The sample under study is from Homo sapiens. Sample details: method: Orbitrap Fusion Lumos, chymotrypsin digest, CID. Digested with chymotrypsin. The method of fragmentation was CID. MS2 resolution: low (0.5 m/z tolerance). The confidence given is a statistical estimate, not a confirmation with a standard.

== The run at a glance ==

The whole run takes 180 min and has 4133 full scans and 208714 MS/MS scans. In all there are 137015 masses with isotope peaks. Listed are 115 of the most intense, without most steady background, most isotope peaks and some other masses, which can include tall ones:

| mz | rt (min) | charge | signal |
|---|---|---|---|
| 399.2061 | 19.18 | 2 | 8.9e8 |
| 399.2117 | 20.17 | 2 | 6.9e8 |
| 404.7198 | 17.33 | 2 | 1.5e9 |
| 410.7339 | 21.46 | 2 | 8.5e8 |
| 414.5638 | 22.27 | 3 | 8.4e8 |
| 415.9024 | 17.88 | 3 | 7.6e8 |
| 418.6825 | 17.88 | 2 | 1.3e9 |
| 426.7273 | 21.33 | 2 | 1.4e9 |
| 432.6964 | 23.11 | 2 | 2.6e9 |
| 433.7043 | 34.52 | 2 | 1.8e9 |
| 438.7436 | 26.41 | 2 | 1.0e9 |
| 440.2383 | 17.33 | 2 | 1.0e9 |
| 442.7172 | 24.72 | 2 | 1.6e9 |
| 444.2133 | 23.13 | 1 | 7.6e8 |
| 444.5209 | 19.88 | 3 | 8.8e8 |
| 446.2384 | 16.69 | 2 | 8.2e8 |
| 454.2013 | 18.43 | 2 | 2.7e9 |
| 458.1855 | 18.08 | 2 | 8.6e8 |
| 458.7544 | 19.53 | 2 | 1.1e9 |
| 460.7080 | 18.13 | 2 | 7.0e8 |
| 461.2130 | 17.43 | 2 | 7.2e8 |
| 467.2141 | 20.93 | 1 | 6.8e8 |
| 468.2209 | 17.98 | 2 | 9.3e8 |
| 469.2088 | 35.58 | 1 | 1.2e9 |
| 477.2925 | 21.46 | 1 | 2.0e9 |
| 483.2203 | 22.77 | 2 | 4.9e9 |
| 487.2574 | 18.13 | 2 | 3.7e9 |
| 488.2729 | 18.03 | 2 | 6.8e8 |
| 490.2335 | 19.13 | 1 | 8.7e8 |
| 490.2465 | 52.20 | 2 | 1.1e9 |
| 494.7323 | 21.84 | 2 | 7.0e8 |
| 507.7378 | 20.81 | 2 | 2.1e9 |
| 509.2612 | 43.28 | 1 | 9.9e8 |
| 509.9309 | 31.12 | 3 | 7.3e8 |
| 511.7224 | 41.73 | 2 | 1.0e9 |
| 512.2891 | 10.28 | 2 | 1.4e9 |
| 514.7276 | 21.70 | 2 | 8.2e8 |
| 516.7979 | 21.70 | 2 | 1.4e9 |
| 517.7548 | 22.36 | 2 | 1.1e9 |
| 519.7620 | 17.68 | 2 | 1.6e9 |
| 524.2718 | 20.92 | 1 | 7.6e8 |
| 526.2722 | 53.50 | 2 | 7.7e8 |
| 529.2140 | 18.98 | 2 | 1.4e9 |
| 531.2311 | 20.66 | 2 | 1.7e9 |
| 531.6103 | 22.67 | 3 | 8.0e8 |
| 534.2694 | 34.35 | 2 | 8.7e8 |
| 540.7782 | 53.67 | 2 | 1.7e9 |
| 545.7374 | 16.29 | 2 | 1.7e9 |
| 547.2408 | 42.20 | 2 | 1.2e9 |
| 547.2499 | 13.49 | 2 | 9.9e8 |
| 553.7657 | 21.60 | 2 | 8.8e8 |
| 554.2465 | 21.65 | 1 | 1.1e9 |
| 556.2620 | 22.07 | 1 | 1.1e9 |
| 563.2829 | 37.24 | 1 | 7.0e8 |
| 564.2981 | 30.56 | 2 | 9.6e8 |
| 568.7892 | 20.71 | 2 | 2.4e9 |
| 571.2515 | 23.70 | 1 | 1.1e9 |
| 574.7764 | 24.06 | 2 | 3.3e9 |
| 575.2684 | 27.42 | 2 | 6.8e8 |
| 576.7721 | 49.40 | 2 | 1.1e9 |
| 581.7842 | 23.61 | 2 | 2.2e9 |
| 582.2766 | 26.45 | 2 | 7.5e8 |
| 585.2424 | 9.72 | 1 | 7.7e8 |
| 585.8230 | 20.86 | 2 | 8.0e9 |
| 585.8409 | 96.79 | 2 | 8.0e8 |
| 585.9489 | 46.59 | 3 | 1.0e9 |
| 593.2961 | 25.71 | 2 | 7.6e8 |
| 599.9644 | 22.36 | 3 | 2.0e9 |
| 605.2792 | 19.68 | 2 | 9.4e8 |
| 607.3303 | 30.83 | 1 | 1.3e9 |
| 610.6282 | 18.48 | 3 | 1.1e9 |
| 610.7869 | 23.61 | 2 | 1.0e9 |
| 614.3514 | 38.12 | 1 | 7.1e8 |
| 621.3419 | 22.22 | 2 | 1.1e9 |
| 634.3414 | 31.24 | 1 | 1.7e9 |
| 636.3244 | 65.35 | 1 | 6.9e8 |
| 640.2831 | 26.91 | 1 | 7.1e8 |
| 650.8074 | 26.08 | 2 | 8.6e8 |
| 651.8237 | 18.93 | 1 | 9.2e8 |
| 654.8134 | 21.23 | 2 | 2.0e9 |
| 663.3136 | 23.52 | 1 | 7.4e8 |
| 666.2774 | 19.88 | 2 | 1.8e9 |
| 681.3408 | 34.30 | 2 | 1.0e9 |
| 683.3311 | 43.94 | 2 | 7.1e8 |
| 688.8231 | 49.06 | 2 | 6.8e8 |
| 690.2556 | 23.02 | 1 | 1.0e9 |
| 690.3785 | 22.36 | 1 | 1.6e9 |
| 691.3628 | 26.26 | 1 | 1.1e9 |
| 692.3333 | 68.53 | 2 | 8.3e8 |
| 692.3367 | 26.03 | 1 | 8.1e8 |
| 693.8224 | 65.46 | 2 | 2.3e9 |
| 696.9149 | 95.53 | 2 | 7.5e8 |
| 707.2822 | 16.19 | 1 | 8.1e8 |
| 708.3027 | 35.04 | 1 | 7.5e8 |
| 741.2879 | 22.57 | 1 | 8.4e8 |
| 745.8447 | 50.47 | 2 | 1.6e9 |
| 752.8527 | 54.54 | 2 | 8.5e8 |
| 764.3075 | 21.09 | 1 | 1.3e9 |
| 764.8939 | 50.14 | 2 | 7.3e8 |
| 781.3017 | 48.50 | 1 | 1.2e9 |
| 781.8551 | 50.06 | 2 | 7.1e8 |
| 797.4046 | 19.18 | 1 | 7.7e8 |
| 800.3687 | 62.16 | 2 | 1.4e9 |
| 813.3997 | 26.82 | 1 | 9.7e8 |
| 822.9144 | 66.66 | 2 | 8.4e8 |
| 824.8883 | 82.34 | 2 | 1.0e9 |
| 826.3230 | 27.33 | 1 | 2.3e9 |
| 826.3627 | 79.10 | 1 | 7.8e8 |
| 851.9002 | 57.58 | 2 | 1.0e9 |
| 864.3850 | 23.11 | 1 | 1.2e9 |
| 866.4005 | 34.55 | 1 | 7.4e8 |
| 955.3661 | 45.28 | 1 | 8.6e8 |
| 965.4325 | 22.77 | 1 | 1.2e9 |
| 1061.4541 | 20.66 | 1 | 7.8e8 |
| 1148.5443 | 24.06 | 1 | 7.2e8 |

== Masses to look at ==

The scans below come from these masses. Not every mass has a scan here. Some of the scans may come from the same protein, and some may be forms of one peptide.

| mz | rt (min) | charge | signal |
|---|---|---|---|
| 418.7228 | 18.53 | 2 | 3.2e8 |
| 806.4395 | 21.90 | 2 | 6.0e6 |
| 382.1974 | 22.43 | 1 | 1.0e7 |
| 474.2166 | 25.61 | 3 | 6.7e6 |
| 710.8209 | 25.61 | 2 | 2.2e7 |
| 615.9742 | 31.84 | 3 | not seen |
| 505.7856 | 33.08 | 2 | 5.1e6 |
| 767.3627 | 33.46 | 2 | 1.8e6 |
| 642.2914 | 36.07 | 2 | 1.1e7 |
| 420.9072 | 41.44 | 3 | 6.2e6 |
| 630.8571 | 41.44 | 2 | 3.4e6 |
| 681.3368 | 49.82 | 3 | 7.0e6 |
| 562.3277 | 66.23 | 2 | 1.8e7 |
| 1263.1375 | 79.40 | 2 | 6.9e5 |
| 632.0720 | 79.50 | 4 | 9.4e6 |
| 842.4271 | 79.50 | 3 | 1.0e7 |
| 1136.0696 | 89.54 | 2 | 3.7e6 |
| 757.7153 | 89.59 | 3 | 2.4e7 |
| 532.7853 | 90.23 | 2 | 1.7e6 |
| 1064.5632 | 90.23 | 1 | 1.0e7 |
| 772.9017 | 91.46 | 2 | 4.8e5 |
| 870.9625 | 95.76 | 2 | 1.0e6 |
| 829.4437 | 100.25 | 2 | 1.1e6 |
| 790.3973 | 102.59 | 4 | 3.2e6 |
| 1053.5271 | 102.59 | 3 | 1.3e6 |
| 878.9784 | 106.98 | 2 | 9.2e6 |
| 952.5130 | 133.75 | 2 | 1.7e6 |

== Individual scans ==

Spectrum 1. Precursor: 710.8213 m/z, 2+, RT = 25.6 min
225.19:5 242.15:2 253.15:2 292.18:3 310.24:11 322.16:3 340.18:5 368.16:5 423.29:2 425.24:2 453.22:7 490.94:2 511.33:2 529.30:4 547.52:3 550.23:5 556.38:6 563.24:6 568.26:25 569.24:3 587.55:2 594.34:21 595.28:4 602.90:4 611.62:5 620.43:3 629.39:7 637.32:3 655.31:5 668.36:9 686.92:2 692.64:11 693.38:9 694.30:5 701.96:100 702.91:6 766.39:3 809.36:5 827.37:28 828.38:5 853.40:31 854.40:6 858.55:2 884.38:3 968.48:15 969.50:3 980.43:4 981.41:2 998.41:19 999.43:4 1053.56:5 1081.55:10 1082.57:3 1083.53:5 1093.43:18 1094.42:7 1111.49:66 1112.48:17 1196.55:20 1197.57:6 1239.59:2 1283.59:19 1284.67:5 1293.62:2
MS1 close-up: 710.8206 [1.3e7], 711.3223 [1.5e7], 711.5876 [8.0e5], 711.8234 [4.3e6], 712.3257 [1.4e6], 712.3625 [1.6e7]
Fragment annotation: 310.24 y2 +KY | 423.29 y3 +I | 594.34 y5 +GN | 766.39 y7 +GD | 853.40 y8 +S | 968.48 y9 +D | 1081.55 y10 +I | 1196.55 y11 +D | 1283.59 y12 +S | 225.19 b2 +HS | 340.18 b3 +D | 453.22 b4 +I | 568.26 b5 +D | 655.31 b6 +S | 827.37 b8 +GD | 884.38 b9 +G | 998.41 b10 +N | 1111.49 b11 +I | 1239.59 b12 +K | 292.18 y2-H2O | 322.16 b3-H2O | 550.23 b5-H2O | 637.32 b6-H2O | 809.36 b8-H2O | 980.43 b10-H2O | 1093.43 b11-H2O | 425.24 a4 | 1083.53 a11 | 701.96 precursor-H2O++ | 569.24 b5 isotope | 595.28 y5 isotope | 828.38 b8 isotope | 854.40 y8 isotope | 969.50 y9 isotope | 999.43 b10 isotope | 1082.57 y10 isotope | 1112.48 b11 isotope | 1197.57 y11 isotope | 1284.67 y12 isotope
Candidates: {"HSDIDSGDGNIKY": "very high"}
Source protein: Cadherin-11 (CDH11, P55287)

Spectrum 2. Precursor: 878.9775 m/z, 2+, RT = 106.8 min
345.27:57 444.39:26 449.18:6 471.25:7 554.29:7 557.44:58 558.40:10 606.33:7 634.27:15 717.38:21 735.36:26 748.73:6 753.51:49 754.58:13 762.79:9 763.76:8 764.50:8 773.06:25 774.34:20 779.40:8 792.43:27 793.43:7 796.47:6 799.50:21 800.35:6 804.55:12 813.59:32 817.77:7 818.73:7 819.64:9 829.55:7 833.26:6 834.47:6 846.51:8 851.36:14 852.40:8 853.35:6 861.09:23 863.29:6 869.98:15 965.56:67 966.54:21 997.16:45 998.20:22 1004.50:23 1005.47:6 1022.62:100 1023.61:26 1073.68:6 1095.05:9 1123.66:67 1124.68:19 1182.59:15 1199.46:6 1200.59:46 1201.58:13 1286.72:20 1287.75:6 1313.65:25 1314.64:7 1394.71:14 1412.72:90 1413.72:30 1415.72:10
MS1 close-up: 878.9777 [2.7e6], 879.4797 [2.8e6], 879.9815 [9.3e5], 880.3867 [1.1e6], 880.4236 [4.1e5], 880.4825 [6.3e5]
Fragment annotation: 345.27 y3 +GRL | 444.39 y4 +V | 557.44 y5 +L | 753.51 y7 +PV | 965.56 y9 +PD | 1022.62 y10 +G | 1123.66 y11 +T | 1286.72 y12 +Y | 1415.72 y13 +E | 773.06 y14++ +E | 829.55 y15++ +I | 471.25 b4 | 634.27 b5 +Y | 735.36 b6 +T | 792.43 b7 +G | 1004.50 b9 +PD | 1200.59 b11 +PV | 1313.65 b12 +L | 1412.72 b13 +V | 813.59 b15++ +GR | 717.38 b6-H2O | 774.34 b7-H2O | 1182.59 b11-H2O | 1394.71 b13-H2O | 606.33 a5 | 869.98 precursor-H2O++ | 558.40 y5 isotope | 754.58 y7 isotope | 793.43 b7 isotope | 966.54 y9 isotope | 1005.47 b9 isotope | 1023.61 y10 isotope | 1124.68 y11 isotope | 1201.58 b11 isotope | 1287.75 y12 isotope | 1314.64 b12 isotope | 1413.72 b13 isotope
Candidates: {"VIEEYTGPDPVLVGRL": "very high"}
Source protein: Cadherin-11 (CDH11, P55287)

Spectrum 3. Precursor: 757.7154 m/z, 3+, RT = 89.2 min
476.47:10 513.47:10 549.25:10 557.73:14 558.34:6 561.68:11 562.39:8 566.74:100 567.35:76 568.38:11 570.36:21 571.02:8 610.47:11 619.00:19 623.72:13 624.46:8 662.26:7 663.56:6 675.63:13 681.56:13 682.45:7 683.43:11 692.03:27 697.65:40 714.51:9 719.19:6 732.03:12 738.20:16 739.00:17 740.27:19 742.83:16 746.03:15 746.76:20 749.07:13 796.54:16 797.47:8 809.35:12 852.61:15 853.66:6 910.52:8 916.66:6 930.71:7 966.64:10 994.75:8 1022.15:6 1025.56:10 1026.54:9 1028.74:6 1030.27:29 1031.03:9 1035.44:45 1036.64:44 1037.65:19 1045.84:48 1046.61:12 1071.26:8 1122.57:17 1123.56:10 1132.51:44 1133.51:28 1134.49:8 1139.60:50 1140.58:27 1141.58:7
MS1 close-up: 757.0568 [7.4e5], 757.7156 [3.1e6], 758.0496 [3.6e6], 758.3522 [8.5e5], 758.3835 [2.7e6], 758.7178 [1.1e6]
Fragment annotation: 549.25 y4 | 662.26 y5 +L | 809.35 y6 +F | 1035.44 y8 +PE | 1132.51 y9 +P | 566.74 y9++ | 623.72 y10++ +N | 681.56 y11++ +D | 738.20 y12++ +N | 852.61 y14++ +DI | 916.66 y15++ +Q | 1030.27 y17++ +KV | 683.43 b6 | 910.52 b8 +IN | 1025.56 b9 +D | 513.47 b9++ | 1139.60 b10 +N | 570.36 b10++ | 619.00 b11++ +P | 732.03 b13++ +PE | 930.71 b16++ +FLH | 1045.84 b18++ +ET | 697.65 b18+++ | 796.54 b7 or b14-H2O++ | 1133.51 y9 isotope | 1140.58 b10 isotope
Candidates: {"IVKVQDINDNPPEFLHETY": "very high"}
Source protein: Cadherin-11 (CDH11, P55287)

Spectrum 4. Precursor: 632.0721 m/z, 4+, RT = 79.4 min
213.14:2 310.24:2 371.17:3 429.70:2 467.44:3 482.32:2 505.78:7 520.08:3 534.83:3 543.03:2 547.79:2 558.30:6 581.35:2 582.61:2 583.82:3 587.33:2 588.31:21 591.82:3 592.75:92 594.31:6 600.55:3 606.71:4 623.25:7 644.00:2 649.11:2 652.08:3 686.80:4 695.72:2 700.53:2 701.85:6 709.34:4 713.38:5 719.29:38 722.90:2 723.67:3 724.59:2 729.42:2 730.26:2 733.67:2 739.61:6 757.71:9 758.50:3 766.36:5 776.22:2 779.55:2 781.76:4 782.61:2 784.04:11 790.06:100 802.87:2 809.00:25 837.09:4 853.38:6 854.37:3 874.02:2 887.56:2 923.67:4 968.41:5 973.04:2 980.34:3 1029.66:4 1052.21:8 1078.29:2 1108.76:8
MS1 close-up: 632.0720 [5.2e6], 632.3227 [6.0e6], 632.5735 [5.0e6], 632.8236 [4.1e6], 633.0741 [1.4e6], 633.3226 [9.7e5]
Compared with scan 1, this peptide measures about 1104.63 Da heavier. Shared peaks include that scan's y2, y5, y7, y8 and y9.
Fragment annotation: 310.24 y2 +KY | 594.31 y5 +GNI | 709.34 y6 +D | 766.36 y7 +G | 853.38 y8 +S | 968.41 y9 +D | 923.67 y17++ | 1029.66 y19++ +VL | 1078.29 y20++ +P | 719.29 y20+++ | 757.71 y21+++ +D | 790.06 y22+++ +P | 809.00 y23+++ +G | 371.17 b4 | 1052.21 b21++ | 1108.76 b22++ +I | 784.04 y22-H2O+++ | 854.37 y8 isotope
Candidates: {"TGPDPVLVGRLHSDIDSGDGNIKY": "very high"}
Source protein: Cadherin-11 (CDH11, P55287)

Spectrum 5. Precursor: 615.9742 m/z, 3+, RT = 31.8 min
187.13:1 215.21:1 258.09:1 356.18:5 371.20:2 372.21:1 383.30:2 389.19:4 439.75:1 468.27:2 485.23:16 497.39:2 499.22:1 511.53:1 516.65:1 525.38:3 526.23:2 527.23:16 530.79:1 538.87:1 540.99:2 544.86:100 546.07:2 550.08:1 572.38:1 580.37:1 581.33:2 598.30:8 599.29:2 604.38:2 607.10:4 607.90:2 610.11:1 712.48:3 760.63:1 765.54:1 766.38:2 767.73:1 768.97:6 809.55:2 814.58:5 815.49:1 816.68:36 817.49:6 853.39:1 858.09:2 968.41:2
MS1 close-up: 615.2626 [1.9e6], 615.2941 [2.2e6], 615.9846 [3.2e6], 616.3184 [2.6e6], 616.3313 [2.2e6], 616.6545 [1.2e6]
Fragment annotation: 598.30 y11++ | 712.48 b14++ | 768.97 b15++ +I
Candidates: {"VGRLHSDIDSGDGNIKY": "very high"}
Source protein: Cadherin-11 (CDH11, P55287)

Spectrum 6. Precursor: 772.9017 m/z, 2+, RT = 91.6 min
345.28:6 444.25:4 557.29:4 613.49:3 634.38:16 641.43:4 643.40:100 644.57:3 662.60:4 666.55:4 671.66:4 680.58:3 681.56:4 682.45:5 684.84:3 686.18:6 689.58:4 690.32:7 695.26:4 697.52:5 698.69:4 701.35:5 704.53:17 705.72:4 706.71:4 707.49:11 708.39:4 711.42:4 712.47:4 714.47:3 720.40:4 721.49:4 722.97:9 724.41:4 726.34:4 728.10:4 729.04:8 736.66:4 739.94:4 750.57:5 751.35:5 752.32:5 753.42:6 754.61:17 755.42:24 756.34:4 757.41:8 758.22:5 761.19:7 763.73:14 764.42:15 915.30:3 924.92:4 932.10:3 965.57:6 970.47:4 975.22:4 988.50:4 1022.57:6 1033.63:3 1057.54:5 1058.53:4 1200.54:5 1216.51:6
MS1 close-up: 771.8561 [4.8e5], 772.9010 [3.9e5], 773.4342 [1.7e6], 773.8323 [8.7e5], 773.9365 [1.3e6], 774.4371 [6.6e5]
Against scan 2, this peptide measures about 212.15 Da lighter. The peaks in common include scan 2's y3, y4, y5, y7, y9 and y10. Shifted by that mass, divided by the ion's charge: scan 2's b11 to 988.50 (b9 here), b13 to 1200.54 (b11 here), b15++ to 707.49 (b13++ here).
Fragment annotation: 345.28 y3 +GRL | 444.25 y4 +V | 557.29 y5 +L | 753.42 y7 +PV | 965.57 y9 +PD | 1022.57 y10 +G | 643.40 y12++ +YT | 988.50 b9 | 1200.54 b11 +LV | 707.49 b13++ +GR | 970.47 b9-H2O | 763.73 precursor-H2O++
Candidates: {"EEYTGPDPVLVGRL": "very high"}
Source protein: Cadherin-11 (CDH11, P55287)

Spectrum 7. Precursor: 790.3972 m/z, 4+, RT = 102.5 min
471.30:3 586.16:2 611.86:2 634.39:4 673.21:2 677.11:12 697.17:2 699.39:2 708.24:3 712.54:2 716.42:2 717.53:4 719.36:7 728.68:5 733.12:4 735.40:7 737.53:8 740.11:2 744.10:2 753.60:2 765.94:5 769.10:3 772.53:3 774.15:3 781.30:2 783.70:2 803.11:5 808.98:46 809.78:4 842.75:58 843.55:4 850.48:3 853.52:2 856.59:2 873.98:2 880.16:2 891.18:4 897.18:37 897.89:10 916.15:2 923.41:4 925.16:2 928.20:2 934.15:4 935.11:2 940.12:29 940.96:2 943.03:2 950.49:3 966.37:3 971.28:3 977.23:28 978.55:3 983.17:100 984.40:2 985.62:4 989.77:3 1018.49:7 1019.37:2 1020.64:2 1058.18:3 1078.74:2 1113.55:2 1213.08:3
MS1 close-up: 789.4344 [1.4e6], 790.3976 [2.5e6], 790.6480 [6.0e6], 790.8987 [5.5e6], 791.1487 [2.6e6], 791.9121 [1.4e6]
Fragment annotation: 853.52 y8 | 873.98 y16++ | 808.98 y23+++ | 842.75 y24+++ +T | 897.18 y25+++ +Y | 940.12 y26+++ +E | 983.17 y27+++ +E | 471.30 b4 | 634.39 b5 +Y | 977.23 y27-H2O+++ or y27-NH3+++
Candidates: {"VIEEYTGPDPVLVGRLHSDIDSGDGNIKY": "high"}
Source protein: Cadherin-11 (CDH11, P55287)

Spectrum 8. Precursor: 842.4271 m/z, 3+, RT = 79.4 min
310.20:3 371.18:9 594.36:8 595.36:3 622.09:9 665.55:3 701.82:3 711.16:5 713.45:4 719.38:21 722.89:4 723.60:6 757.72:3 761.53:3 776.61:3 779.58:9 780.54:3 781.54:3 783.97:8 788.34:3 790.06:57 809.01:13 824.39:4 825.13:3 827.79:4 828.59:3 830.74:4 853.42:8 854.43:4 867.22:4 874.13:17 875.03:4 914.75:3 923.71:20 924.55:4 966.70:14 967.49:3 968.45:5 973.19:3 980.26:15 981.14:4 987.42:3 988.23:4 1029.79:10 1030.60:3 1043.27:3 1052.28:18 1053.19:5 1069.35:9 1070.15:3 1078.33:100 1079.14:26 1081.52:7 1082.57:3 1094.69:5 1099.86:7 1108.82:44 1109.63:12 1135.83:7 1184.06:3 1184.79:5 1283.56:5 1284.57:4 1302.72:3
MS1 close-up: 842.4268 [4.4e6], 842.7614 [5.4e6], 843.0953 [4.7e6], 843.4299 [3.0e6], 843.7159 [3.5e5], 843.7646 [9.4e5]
Same neutral mass as scan 4, at another charge and at about the same time. The peaks in common include scan 4's y8, y9, y17++, y19++, y20++, y20+++, y22+++ and y23+++.
Fragment annotation: 310.20 y2 +KY | 594.36 y5 +GNI | 853.42 y8 +SGD | 968.45 y9 +D | 1081.52 y10 +I | 1283.56 y12 +SD | 874.13 y16++ | 923.71 y17++ +V | 980.26 y18++ +L | 1029.79 y19++ +V | 1078.33 y20++ +P | 719.38 y20+++ | 1135.83 y21++ +D | 1184.06 y22++ +P | 790.06 y22+++ | 809.01 y23+++ +G | 371.18 b4 | 622.09 b12++ | 665.55 b13++ +S | 722.89 b14++ +D | 966.70 b19++ | 1052.28 b21++ +GN | 1108.82 b22++ +I | 1069.35 y20-H2O++ | 761.53 b8-H2O | 779.58 b15++ or b8 | 595.36 y5 isotope | 854.43 y8 isotope | 1082.57 y10 isotope | 1284.57 y12 isotope
Candidates: {"TGPDPVLVGRLHSDIDSGDGNIKY": "very high"}
Source protein: Cadherin-11 (CDH11, P55287)

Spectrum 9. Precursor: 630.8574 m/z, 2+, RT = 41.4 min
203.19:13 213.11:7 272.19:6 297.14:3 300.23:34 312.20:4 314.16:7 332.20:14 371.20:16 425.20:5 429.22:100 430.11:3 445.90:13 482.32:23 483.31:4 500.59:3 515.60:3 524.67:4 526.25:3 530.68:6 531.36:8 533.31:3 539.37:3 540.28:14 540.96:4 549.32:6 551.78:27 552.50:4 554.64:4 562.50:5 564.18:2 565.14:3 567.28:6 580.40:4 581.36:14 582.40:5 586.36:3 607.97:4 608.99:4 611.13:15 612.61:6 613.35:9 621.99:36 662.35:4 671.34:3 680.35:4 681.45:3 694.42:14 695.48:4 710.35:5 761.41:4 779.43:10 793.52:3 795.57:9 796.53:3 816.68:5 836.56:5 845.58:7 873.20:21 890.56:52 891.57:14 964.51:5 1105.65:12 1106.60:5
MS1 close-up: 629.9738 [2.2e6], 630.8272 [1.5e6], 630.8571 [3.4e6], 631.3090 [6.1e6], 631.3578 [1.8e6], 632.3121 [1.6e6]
Compared with scan 8, the neutral mass is about 1264.56 Da lighter. Recurring here: that scan's b4. Shifted by that mass, divided by the ion's charge: that scan's y20++ to 445.90 (y8++ here), y22++ to 551.78 (y10++ here).
Fragment annotation: 425.20 y3 +RLH | 482.32 y4 +G | 581.36 y5 +V | 694.42 y6 +L | 793.52 y7 +V | 890.56 y8 +P | 445.90 y8++ | 551.78 y10++ +PD | 580.40 y11++ +G | 371.20 b4 | 567.28 b6 +PV | 680.35 b7 +L | 779.43 b8 +V | 836.56 b9 +G | 1105.65 b11 +RL | 549.32 b6-H2O | 662.35 b7-H2O | 761.41 b8-H2O | 964.51 a10 | 621.99 precursor-H2O++ | 483.31 y4 isotope | 582.40 y5 isotope | 695.48 y6 isotope | 891.57 y8 isotope | 1106.60 b11 isotope
Candidates: {"TGPDPVLVGRLH": "very high"}
Source protein: Cadherin-11 (CDH11, P55287)

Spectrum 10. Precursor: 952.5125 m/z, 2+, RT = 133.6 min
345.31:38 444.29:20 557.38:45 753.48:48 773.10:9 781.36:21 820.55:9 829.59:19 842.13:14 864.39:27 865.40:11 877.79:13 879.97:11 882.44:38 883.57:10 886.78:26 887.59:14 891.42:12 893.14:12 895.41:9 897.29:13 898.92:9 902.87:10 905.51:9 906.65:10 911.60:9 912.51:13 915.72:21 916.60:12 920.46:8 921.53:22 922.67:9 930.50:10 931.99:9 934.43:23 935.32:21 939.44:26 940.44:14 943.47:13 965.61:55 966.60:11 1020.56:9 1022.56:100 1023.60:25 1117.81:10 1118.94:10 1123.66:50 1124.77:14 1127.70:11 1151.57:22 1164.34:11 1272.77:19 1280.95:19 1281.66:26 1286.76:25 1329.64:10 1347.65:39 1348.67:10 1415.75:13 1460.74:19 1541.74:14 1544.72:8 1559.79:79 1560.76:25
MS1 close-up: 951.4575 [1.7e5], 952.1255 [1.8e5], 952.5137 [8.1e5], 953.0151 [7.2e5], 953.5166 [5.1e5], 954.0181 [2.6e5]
Against scan 2, the neutral mass is about 147.07 Da heavier. Shared peaks include scan 2's y7, y9, y10, y11, y12, y13, y14++ and y15++. Moved by the same mass: scan 2's b5 to 781.36 (b6 here), b6 to 882.44 (b7 here), b7 to 939.44 (b8 here), b9 to 1151.57 (b10 here), b11 to 1347.65 (b12 here).
Fragment annotation: 345.31 y3 +GRL | 444.29 y4 +V | 557.38 y5 +L | 753.48 y7 +PV | 965.61 y9 +PD | 1022.56 y10 +G | 1123.66 y11 +T | 1286.76 y12 +Y | 1415.75 y13 +E | 1544.72 y14 +E | 773.10 y14++ | 829.59 y15++ +I | 781.36 b6 | 882.44 b7 +T | 939.44 b8 +G | 1151.57 b10 +PD | 1347.65 b12 +PV | 1460.74 b13 +L | 1559.79 b14 +V | 864.39 b7-H2O | 921.53 b8-H2O | 1329.64 b12-H2O | 1541.74 b14-H2O | 943.47 precursor-H2O++ | 865.40 b7-H2O isotope | 883.57 b7 isotope | 922.67 b8-H2O isotope | 940.44 b8 isotope | 966.60 y9 isotope | 1023.60 y10 isotope | 1124.77 y11 isotope | 1348.67 b12 isotope | 1560.76 b14 isotope
Candidates: {"FVIEEYTGPDPVLVGRL": "very high"}
Source protein: Cadherin-11 (CDH11, P55287)

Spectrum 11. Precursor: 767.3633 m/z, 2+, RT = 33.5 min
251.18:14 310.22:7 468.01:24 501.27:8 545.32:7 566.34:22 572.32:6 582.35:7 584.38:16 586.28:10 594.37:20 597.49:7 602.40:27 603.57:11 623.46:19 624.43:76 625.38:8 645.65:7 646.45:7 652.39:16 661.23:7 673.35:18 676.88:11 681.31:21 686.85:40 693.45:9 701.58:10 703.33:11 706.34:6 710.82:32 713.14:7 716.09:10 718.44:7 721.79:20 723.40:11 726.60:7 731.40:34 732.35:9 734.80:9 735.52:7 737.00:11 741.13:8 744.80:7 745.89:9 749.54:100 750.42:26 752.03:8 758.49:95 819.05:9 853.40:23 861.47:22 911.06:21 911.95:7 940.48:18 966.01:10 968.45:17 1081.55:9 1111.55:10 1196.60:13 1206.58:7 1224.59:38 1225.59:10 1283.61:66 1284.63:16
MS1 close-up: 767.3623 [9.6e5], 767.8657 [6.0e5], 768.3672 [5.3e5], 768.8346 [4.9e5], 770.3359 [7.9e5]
Against scan 1, this peptide measures about 113.08 Da heavier. The peaks in common include scan 1's y5, y8, y9, y10, y11 and y12. Shifted by that mass: that scan's b4 to 566.34 (b5 here), b5 to 681.31 (b6 here), b8 to 940.48 (b9 here), b10 to 1111.55 (b11 here), b11 to 1224.59 (b12 here).
Fragment annotation: 594.37 y5 | 853.40 y8 +SGD | 968.45 y9 +D | 1081.55 y10 +I | 1196.60 y11 +D | 1283.61 y12 +S | 710.82 y13++ +H | 251.18 b2 +LH | 566.34 b5 +SDI | 681.31 b6 +D | 940.48 b9 +SGD | 1111.55 b11 +GN | 1224.59 b12 +I | 676.88 b13++ +K | 1206.58 b12-H2O | 758.49 precursor-H2O++ | 1225.59 b12 isotope | 1284.63 y12 isotope
Candidates: {"LHSDIDSGDGNIKY": "very high"}
Source protein: Cadherin-11 (CDH11, P55287)

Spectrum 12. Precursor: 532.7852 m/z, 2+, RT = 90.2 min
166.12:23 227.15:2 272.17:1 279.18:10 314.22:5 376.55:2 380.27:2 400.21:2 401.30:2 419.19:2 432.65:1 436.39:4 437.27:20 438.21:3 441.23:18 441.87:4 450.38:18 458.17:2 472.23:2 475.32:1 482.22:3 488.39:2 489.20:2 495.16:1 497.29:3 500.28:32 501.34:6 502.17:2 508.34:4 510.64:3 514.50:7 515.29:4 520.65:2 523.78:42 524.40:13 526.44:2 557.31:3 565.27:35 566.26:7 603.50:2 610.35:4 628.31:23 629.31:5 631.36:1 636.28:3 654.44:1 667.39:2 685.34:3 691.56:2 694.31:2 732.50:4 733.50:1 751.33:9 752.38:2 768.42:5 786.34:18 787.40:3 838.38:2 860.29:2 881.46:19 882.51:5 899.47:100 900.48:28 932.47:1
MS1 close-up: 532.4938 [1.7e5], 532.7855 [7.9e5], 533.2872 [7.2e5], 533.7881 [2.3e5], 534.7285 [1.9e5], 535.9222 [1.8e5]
Fragment annotation: 166.12 y1 +F | 279.18 y2 +I | 437.27 y4 +GT | 508.34 y5 +A | 565.27 y6 +G | 694.31 y7 +E | 751.33 y8 +G | 838.38 y9 +S | 314.22 b3 +ILS | 500.28 b5 +GE | 557.31 b6 +G | 628.31 b7 +A | 685.34 b8 +G | 786.34 b9 +T | 899.47 b10 +I | 482.22 b5-H2O | 610.35 b7-H2O | 768.42 b9-H2O | 881.46 b10-H2O | 523.78 precursor-H2O++ | 438.21 y4 isotope | 501.34 b5 isotope | 566.26 y6 isotope | 629.31 b7 isotope | 752.38 y8 isotope | 787.40 b9 isotope | 882.51 b10-H2O isotope | 900.48 b10 isotope
Candidates: {"ILSGEGAGTIF": "very high"}
Source protein: Cadherin-11 (CDH11, P55287)

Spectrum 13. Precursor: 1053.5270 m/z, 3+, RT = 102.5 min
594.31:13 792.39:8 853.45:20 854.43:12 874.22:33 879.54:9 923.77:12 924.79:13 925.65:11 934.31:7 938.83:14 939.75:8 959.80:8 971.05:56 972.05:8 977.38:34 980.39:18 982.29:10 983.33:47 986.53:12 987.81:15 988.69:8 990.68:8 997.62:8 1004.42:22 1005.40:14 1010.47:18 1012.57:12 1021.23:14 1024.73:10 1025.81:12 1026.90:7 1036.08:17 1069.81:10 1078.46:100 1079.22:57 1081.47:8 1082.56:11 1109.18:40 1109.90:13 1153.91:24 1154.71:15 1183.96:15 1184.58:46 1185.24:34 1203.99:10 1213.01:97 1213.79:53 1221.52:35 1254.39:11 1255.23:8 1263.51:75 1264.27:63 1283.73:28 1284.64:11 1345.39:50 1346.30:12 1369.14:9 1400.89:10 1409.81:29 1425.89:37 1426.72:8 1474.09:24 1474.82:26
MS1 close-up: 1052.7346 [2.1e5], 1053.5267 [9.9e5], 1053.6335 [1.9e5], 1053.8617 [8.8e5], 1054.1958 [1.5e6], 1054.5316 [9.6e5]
Against scan 8, this peptide measures about 633.30 Da heavier. The peaks in common include scan 8's y5, y8, y10, y12, y16++, y17++, y18++ and y20++. Moved by the same mass, divided by the ion's charge: scan 8's b4 to 1004.42 (b9 here), b12++ to 938.83 (b17++ here), b13++ to 982.29 (b18++ here), b21++ to 1369.14 (b26++ here).
Fragment annotation: 594.31 y5 | 853.45 y8 +SGD | 1081.47 y10 +ID | 1283.73 y12 +SD | 874.22 y16++ | 923.77 y17++ +V | 980.39 y18++ +L | 1078.46 y20++ +PV | 1184.58 y22++ +PD | 1213.01 y23++ +G | 1263.51 y24++ +T | 1474.09 y27++ +EEY | 792.39 b7 | 1004.42 b9 +PD | 938.83 b17++ | 982.29 b18++ +S | 1153.91 b21++ +DID | 1369.14 b26++ | 986.53 b9-H2O | 854.43 y8 isotope | 1005.40 b9 isotope | 1284.64 y12 isotope
Candidates: {"VIEEYTGPDPVLVGRLHSDIDSGDGNIKY": "very high"}
Source protein: Cadherin-11 (CDH11, P55287)

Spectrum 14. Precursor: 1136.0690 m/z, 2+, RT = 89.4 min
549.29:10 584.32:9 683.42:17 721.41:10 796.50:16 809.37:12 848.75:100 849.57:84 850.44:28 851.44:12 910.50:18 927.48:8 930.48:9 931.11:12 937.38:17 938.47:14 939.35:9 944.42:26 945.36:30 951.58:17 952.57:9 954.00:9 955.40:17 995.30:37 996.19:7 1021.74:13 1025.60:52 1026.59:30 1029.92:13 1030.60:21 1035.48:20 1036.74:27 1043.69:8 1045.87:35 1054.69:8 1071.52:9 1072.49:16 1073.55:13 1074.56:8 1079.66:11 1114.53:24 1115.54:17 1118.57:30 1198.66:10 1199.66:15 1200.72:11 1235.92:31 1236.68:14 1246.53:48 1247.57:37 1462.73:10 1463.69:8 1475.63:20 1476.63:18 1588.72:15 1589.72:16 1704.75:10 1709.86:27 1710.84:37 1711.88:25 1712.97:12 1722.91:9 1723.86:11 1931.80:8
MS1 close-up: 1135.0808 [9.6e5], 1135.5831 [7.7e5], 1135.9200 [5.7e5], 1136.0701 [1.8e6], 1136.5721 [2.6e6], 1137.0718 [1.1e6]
The same neutral mass as scan 3, at another charge and at about the same time. Recurring here: that scan's b8, b9, b16++, b18++, y4, y6, y8 and y17++.
Fragment annotation: 549.29 y4 | 809.37 y6 +FL | 1035.48 y8 +PE | 1246.53 y10 +NP | 1475.63 y12 +ND | 1588.72 y13 +I | 1029.92 y17++ | 1079.66 y18++ +V | 683.42 b6 | 796.50 b7 +I | 910.50 b8 +N | 1025.60 b9 +D | 1236.68 b11 +NP | 1462.73 b13 +PE | 1722.91 b15 +FL | 930.48 b16++ +H | 995.30 b17++ +E | 1045.87 b18++ +T | 1114.53 y9-H2O | 1026.59 b9 isotope | 1115.54 y9-H2O isotope | 1247.57 y10 isotope | 1463.69 b13 isotope | 1476.63 y12 isotope | 1589.72 y13 isotope | 1723.86 b15 isotope
Candidates: {"IVKVQDINDNPPEFLHETY": "very high"}
Source protein: Cadherin-11 (CDH11, P55287)

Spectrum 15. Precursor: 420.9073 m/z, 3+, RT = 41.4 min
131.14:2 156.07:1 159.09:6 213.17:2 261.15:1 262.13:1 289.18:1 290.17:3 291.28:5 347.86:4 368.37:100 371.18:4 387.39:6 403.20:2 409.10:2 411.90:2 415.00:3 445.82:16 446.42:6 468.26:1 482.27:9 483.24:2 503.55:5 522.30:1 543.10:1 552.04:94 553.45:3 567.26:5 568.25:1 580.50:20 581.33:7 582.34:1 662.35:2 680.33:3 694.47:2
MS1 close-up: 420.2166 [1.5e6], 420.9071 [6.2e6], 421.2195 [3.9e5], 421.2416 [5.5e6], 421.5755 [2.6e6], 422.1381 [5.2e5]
Same neutral mass as scan 9, at another charge and at about the same time. The peaks in common include scan 9's b4, b6, b7, y4, y6, y8++, y10++ and y11++.
Fragment annotation: 213.17 y3++ +RLH | 482.27 y4 +G | 291.28 y5++ +V | 694.47 y6 +L | 347.86 y6++ | 445.82 y8++ +PV | 503.55 y9++ +D | 552.04 y10++ +P | 368.37 y10+++ | 580.50 y11++ +G | 159.09 b2 +TG | 371.18 b4 +PD | 567.26 b6 +PV | 680.33 b7 +L | 553.45 b11++ | 415.00 precursor-H2O+++ | 483.24 y4 isotope | 568.25 b6 isotope
Candidates: {"TGPDPVLVGRLH": "very high"}
Source protein: Cadherin-11 (CDH11, P55287)

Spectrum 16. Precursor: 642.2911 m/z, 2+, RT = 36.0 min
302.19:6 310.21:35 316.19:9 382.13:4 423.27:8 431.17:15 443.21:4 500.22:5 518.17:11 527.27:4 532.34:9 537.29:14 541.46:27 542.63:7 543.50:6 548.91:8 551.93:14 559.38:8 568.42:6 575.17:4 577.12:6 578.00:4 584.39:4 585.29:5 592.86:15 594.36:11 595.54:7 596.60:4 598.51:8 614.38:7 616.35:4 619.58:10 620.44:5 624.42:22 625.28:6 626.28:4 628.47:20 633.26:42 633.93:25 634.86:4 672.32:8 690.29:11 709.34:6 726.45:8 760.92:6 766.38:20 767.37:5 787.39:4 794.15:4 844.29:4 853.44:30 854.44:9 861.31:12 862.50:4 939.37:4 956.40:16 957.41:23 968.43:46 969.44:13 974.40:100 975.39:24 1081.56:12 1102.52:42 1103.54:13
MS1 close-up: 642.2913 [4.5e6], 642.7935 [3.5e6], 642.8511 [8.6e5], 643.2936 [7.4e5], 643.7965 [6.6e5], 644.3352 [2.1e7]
Compared with scan 1, this peptide measures about 137.06 Da lighter. Shared peaks include scan 1's y2, y3, y5, y7, y8, y9 and y10. Shifted by that mass: scan 1's b4 to 316.19 (b3 here), b5 to 431.17 (b4 here), b6 to 518.17 (b5 here), b8 to 690.29 (b7 here), b10 to 861.31 (b9 here).
Fragment annotation: 310.21 y2 +KY | 423.27 y3 +I | 537.29 y4 +N | 594.36 y5 +G | 709.34 y6 +D | 766.38 y7 +G | 853.44 y8 +S | 968.43 y9 +D | 1081.56 y10 +I | 541.46 y10++ | 316.19 b3 +SDI | 431.17 b4 +D | 518.17 b5 +S | 575.17 b6 +G | 690.29 b7 +D | 861.31 b9 +GN | 974.40 b10 +I | 1102.52 b11 +K | 551.93 b11++ | 532.34 y10-H2O++ | 500.22 b5-H2O | 672.32 b7-H2O | 844.29 b9-NH3 | 956.40 b10-H2O | 957.41 b10-NH3 | 633.26 precursor-H2O++ | 767.37 y7 isotope | 854.44 y8 isotope | 862.50 b9 isotope | 969.44 y9 isotope | 975.39 b10 isotope | 1103.54 b11 isotope
Candidates: {"SDIDSGDGNIKY": "very high"}
Source protein: Cadherin-11 (CDH11, P55287)

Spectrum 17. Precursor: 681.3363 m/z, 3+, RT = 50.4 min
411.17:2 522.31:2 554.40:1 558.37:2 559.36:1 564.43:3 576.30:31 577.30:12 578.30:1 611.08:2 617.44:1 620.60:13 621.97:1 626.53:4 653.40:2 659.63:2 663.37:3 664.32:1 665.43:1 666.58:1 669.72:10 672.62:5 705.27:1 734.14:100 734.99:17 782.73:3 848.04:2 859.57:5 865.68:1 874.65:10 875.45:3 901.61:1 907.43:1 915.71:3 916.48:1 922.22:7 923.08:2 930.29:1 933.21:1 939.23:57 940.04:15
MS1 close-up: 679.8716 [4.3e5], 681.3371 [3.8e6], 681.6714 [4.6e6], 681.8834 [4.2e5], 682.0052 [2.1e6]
Fragment annotation: 576.30 y5 | 922.22 y16++ | 564.43 b10++ | 669.72 b12++ +PL | 734.14 b13++ +E | 782.73 b14++ +P | 874.65 b16++ +PS | 939.23 b17++ +E | 577.30 y5 isotope
Candidates: {"AQAVDRDTNRPLEPPSEF": "high"}
Source protein: Cadherin-11 (CDH11, P55287)

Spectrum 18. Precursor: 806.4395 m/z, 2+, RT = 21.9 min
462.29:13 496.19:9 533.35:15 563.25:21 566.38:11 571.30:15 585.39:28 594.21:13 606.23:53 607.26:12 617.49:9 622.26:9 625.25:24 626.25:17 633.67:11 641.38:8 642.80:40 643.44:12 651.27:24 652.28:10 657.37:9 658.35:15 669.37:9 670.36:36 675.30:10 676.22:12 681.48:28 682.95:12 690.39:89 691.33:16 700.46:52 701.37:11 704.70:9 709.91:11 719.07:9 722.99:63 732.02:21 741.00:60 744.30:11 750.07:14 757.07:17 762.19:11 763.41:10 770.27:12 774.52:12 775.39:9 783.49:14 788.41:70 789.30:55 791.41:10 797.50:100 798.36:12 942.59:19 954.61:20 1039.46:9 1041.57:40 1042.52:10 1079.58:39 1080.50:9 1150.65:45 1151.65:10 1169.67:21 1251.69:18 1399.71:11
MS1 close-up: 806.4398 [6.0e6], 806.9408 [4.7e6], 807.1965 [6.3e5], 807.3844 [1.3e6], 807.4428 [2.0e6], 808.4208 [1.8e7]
Fragment annotation: 462.29 y4 | 533.35 y5 +A | 670.36 y6 +H | 783.49 y7 +I | 954.61 y9 +GN | 1041.57 y10 +S | 1169.67 y11 +K | 585.39 y11++ | 642.80 y12++ +D | 1399.71 y13 +D | 700.46 y13++ | 757.07 y14++ +I | 571.30 b5 | 658.35 b6 +S | 942.59 b9 +GNI | 1079.58 b10 +H | 1150.65 b11 +A | 1251.69 b12 +T | 690.39 b13++ +K | 741.00 b14++ +T | 641.38 b6-NH3 | 797.50 precursor-H2O++ | 1042.52 y10 isotope | 1080.50 b10 isotope
Candidates: {"VIDDKSGNIHATKTL": "very high"}
Source protein: Cadherin-11 (CDH11, P55287)

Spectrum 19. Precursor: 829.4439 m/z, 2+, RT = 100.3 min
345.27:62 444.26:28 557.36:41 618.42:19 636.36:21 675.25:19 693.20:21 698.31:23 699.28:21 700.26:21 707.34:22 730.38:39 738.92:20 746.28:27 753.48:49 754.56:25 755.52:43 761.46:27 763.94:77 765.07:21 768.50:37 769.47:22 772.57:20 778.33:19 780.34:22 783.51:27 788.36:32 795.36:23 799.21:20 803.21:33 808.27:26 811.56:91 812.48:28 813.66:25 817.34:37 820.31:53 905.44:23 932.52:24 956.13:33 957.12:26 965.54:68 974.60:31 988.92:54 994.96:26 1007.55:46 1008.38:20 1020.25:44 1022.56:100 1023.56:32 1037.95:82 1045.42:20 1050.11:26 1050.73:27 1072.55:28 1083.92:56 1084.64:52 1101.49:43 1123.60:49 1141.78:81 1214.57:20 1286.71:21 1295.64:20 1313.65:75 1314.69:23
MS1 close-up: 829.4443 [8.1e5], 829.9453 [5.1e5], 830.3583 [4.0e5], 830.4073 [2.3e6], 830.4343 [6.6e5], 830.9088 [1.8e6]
Compared with scan 2, the neutral mass is about 99.07 Da lighter. Recurring here: that scan's y3, y4, y5, y7, y9, y10, y11 and y12. Shifted by that mass: scan 2's b6 to 636.36 (b5 here), b7 to 693.20 (b6 here), b9 to 905.44 (b8 here), b11 to 1101.49 (b10 here), b12 to 1214.57 (b11 here).
Fragment annotation: 345.27 y3 +GRL | 444.26 y4 +V | 557.36 y5 +L | 753.48 y7 +PV | 965.54 y9 +PD | 1022.56 y10 +G | 1123.60 y11 +T | 1286.71 y12 +Y | 636.36 b5 | 693.20 b6 +G | 905.44 b8 +PD | 1101.49 b10 +PV | 1214.57 b11 +L | 1313.65 b12 +V | 675.25 b6-H2O | 1295.64 b12-H2O | 763.94 b14++ or y14-H2O++ | 820.31 precursor-H2O++ | 754.56 y7 isotope | 1023.56 y10 isotope | 1314.69 b12 isotope
Candidates: {"IEEYTGPDPVLVGRL": "very high"}
Source protein: Cadherin-11 (CDH11, P55287)

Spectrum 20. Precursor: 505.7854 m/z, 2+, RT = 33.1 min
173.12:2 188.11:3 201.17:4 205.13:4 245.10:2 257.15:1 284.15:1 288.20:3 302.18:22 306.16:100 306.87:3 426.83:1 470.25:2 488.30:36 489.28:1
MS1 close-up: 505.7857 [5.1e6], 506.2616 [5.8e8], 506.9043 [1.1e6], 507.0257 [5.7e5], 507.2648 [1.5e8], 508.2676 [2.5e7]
Fragment annotation: no assignments
Candidates: {"TGPDPVLVGR": "very low", "GGAAAAAAALLGP": "very low"}
Different peptides fit this precursor.
Source protein: Cadherin-11 (CDH11, P55287), if the peptide is right

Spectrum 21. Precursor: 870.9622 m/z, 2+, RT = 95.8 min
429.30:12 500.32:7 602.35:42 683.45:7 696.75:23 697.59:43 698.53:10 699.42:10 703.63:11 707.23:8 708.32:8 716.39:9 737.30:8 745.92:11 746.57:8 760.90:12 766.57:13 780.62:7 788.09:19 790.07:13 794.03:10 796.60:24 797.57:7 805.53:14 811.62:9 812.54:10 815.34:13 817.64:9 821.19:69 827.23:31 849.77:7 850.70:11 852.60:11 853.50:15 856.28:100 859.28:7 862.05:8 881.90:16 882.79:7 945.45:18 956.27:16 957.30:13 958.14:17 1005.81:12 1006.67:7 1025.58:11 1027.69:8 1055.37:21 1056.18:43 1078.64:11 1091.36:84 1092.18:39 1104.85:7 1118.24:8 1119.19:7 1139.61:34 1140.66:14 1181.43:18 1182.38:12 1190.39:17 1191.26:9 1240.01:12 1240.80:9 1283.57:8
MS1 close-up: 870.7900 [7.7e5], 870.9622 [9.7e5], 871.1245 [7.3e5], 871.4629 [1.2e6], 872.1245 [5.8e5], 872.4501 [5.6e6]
Relative to scan 14, the neutral mass is about 530.21 Da lighter. The peaks in common include scan 14's b6, b7 and b9. Shifted by that mass: scan 14's y10 to 716.39 (y6 here), y12 to 945.45 (y8 here).
Fragment annotation: 602.35 y5 | 716.39 y6 +N | 945.45 y8 +ND | 683.45 b6 | 796.60 b7 +I | 1025.58 b9 +ND | 1139.61 b10 +N | 1283.57 y11-H2O | 805.53 b14++ or y14-H2O++ | 862.05 precursor-H2O++ | 797.57 b7 isotope | 1140.66 b10 isotope
Candidates: {"IVKVQDINDNPPEFL": "high"}
Source protein: Cadherin-11 (CDH11, P55287)

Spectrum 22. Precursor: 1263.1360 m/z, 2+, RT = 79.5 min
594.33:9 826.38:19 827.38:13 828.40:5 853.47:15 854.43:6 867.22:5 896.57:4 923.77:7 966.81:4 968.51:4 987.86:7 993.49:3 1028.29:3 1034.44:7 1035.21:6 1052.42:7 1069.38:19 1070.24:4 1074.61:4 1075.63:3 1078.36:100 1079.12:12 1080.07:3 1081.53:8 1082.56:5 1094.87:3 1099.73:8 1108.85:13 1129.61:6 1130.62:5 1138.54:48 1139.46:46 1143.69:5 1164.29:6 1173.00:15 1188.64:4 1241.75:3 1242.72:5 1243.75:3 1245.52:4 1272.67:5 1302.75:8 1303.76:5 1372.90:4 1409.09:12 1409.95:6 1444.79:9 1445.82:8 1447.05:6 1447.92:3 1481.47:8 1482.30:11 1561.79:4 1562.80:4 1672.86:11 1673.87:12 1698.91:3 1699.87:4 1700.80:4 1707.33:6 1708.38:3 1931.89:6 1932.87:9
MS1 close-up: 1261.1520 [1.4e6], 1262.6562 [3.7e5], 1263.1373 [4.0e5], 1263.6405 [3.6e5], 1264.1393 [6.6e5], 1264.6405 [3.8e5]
Same neutral mass as scan 4, in a different charge state and at about the same time. The peaks in common include that scan's b22++, y5, y8, y9 and y20++.
Fragment annotation: 594.33 y5 | 853.47 y8 +SGD | 968.51 y9 +D | 1081.53 y10 +I | 1078.36 y20++ | 1242.72 b12 | 1444.79 b14 +SD | 1672.86 b16 +ID | 1931.89 b19 +SGD | 1108.85 b22++ +GNI | 1099.73 b22-H2O++ | 854.43 y8 isotope | 1082.56 y10 isotope | 1243.75 b12 isotope | 1445.82 b14 isotope | 1673.87 b16 isotope
Candidates: {"TGPDPVLVGRLHSDIDSGDGNIKY": "high"}
Source protein: Cadherin-11 (CDH11, P55287)

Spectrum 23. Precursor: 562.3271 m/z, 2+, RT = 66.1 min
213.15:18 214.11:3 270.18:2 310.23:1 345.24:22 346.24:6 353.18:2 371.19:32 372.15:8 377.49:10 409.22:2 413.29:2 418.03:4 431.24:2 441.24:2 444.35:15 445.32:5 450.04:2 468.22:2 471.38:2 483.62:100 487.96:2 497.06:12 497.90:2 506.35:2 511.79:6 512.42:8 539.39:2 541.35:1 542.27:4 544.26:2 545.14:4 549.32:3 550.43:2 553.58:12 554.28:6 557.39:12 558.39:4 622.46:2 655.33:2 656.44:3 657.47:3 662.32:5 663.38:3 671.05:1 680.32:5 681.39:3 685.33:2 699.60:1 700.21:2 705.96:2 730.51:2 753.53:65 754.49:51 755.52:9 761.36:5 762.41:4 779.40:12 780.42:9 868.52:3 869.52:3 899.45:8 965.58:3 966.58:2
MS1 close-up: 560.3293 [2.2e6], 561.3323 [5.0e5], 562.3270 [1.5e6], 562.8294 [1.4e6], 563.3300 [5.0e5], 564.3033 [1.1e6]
Relative to scan 15, this peptide measures about 137.06 Da lighter. The peaks in common include that scan's b4 and b7. Shifted by that mass, divided by the ion's charge: scan 15's y4 to 345.24 (y3 here), y6 to 557.39 (y5 here), y8++ to 377.49 (y7++ here), y10++ to 483.62 (y9++ here), y11++ to 511.79 (y10++ here).
Fragment annotation: 345.24 y3 +GRL | 444.35 y4 +V | 557.39 y5 +L | 656.44 y6 +V | 753.53 y7 +P | 377.49 y7++ | 868.52 y8 +D | 965.58 y9 +P | 483.62 y9++ | 511.79 y10++ +G | 371.19 b4 | 468.22 b5 +P | 680.32 b7 +VL | 779.40 b8 +V | 497.06 b10++ +GR | 270.18 y2-H2O | 353.18 b4-H2O | 549.32 b6-H2O | 662.32 b7-H2O | 761.36 b8-H2O | 553.58 precursor-H2O++ | 372.15 b4 isotope | 445.32 y4 isotope | 558.39 y5 isotope | 663.38 b7-H2O isotope
Candidates: {"TGPDPVLVGRL": "very high"}
Source protein: Cadherin-11 (CDH11, P55287)

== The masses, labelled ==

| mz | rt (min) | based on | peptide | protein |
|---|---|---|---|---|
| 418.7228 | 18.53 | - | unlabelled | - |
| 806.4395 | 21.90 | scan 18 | VIDDKSGNIHATKTL | CDH11 |
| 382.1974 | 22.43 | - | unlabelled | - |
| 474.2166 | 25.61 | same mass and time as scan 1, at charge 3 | HSDIDSGDGNIKY | CDH11 |
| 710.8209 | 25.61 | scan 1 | HSDIDSGDGNIKY | CDH11 |
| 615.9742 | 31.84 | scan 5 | VGRLHSDIDSGDGNIKY | CDH11 |
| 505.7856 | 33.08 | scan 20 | TGPDPVLVGR (only a guess) | CDH11, if the peptide is right |
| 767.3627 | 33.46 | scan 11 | LHSDIDSGDGNIKY | CDH11 |
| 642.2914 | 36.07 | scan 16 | SDIDSGDGNIKY | CDH11 |
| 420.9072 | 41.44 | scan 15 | TGPDPVLVGRLH | CDH11 |
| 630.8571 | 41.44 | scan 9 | TGPDPVLVGRLH | CDH11 |
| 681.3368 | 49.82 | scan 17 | AQAVDRDTNRPLEPPSEF | CDH11 |
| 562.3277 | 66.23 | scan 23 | TGPDPVLVGRL | CDH11 |
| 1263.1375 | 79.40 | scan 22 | TGPDPVLVGRLHSDIDSGDGNIKY | CDH11 |
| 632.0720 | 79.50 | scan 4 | TGPDPVLVGRLHSDIDSGDGNIKY | CDH11 |
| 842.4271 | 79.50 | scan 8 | TGPDPVLVGRLHSDIDSGDGNIKY | CDH11 |
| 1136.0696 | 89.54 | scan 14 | IVKVQDINDNPPEFLHETY | CDH11 |
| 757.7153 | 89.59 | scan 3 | IVKVQDINDNPPEFLHETY | CDH11 |
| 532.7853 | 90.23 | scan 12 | ILSGEGAGTIF | CDH11 |
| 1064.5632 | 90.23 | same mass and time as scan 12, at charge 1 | ILSGEGAGTIF | CDH11 |
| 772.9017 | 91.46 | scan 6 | EEYTGPDPVLVGRL | CDH11 |
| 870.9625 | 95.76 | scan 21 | IVKVQDINDNPPEFL | CDH11 |
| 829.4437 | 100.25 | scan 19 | IEEYTGPDPVLVGRL | CDH11 |
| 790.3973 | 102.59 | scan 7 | VIEEYTGPDPVLVGRLHSDIDSGDGNIKY | CDH11 |
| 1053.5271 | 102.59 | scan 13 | VIEEYTGPDPVLVGRLHSDIDSGDGNIKY | CDH11 |
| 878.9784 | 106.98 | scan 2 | VIEEYTGPDPVLVGRL | CDH11 |
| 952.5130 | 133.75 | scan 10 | FVIEEYTGPDPVLVGRL | CDH11 |

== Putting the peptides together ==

- Scans 1, 2, 3, 4, 5, 6, 7, 8, 9, 10, 11, 12, 13, 14, 15, 16, 17, 18, 19, 21, 22 and 23: 17 peptides of Cadherin-11 (CDH11, P55287). These scans cover residues 61-116 and 128-164 of its 796 residues. Scan 20 may belong here too.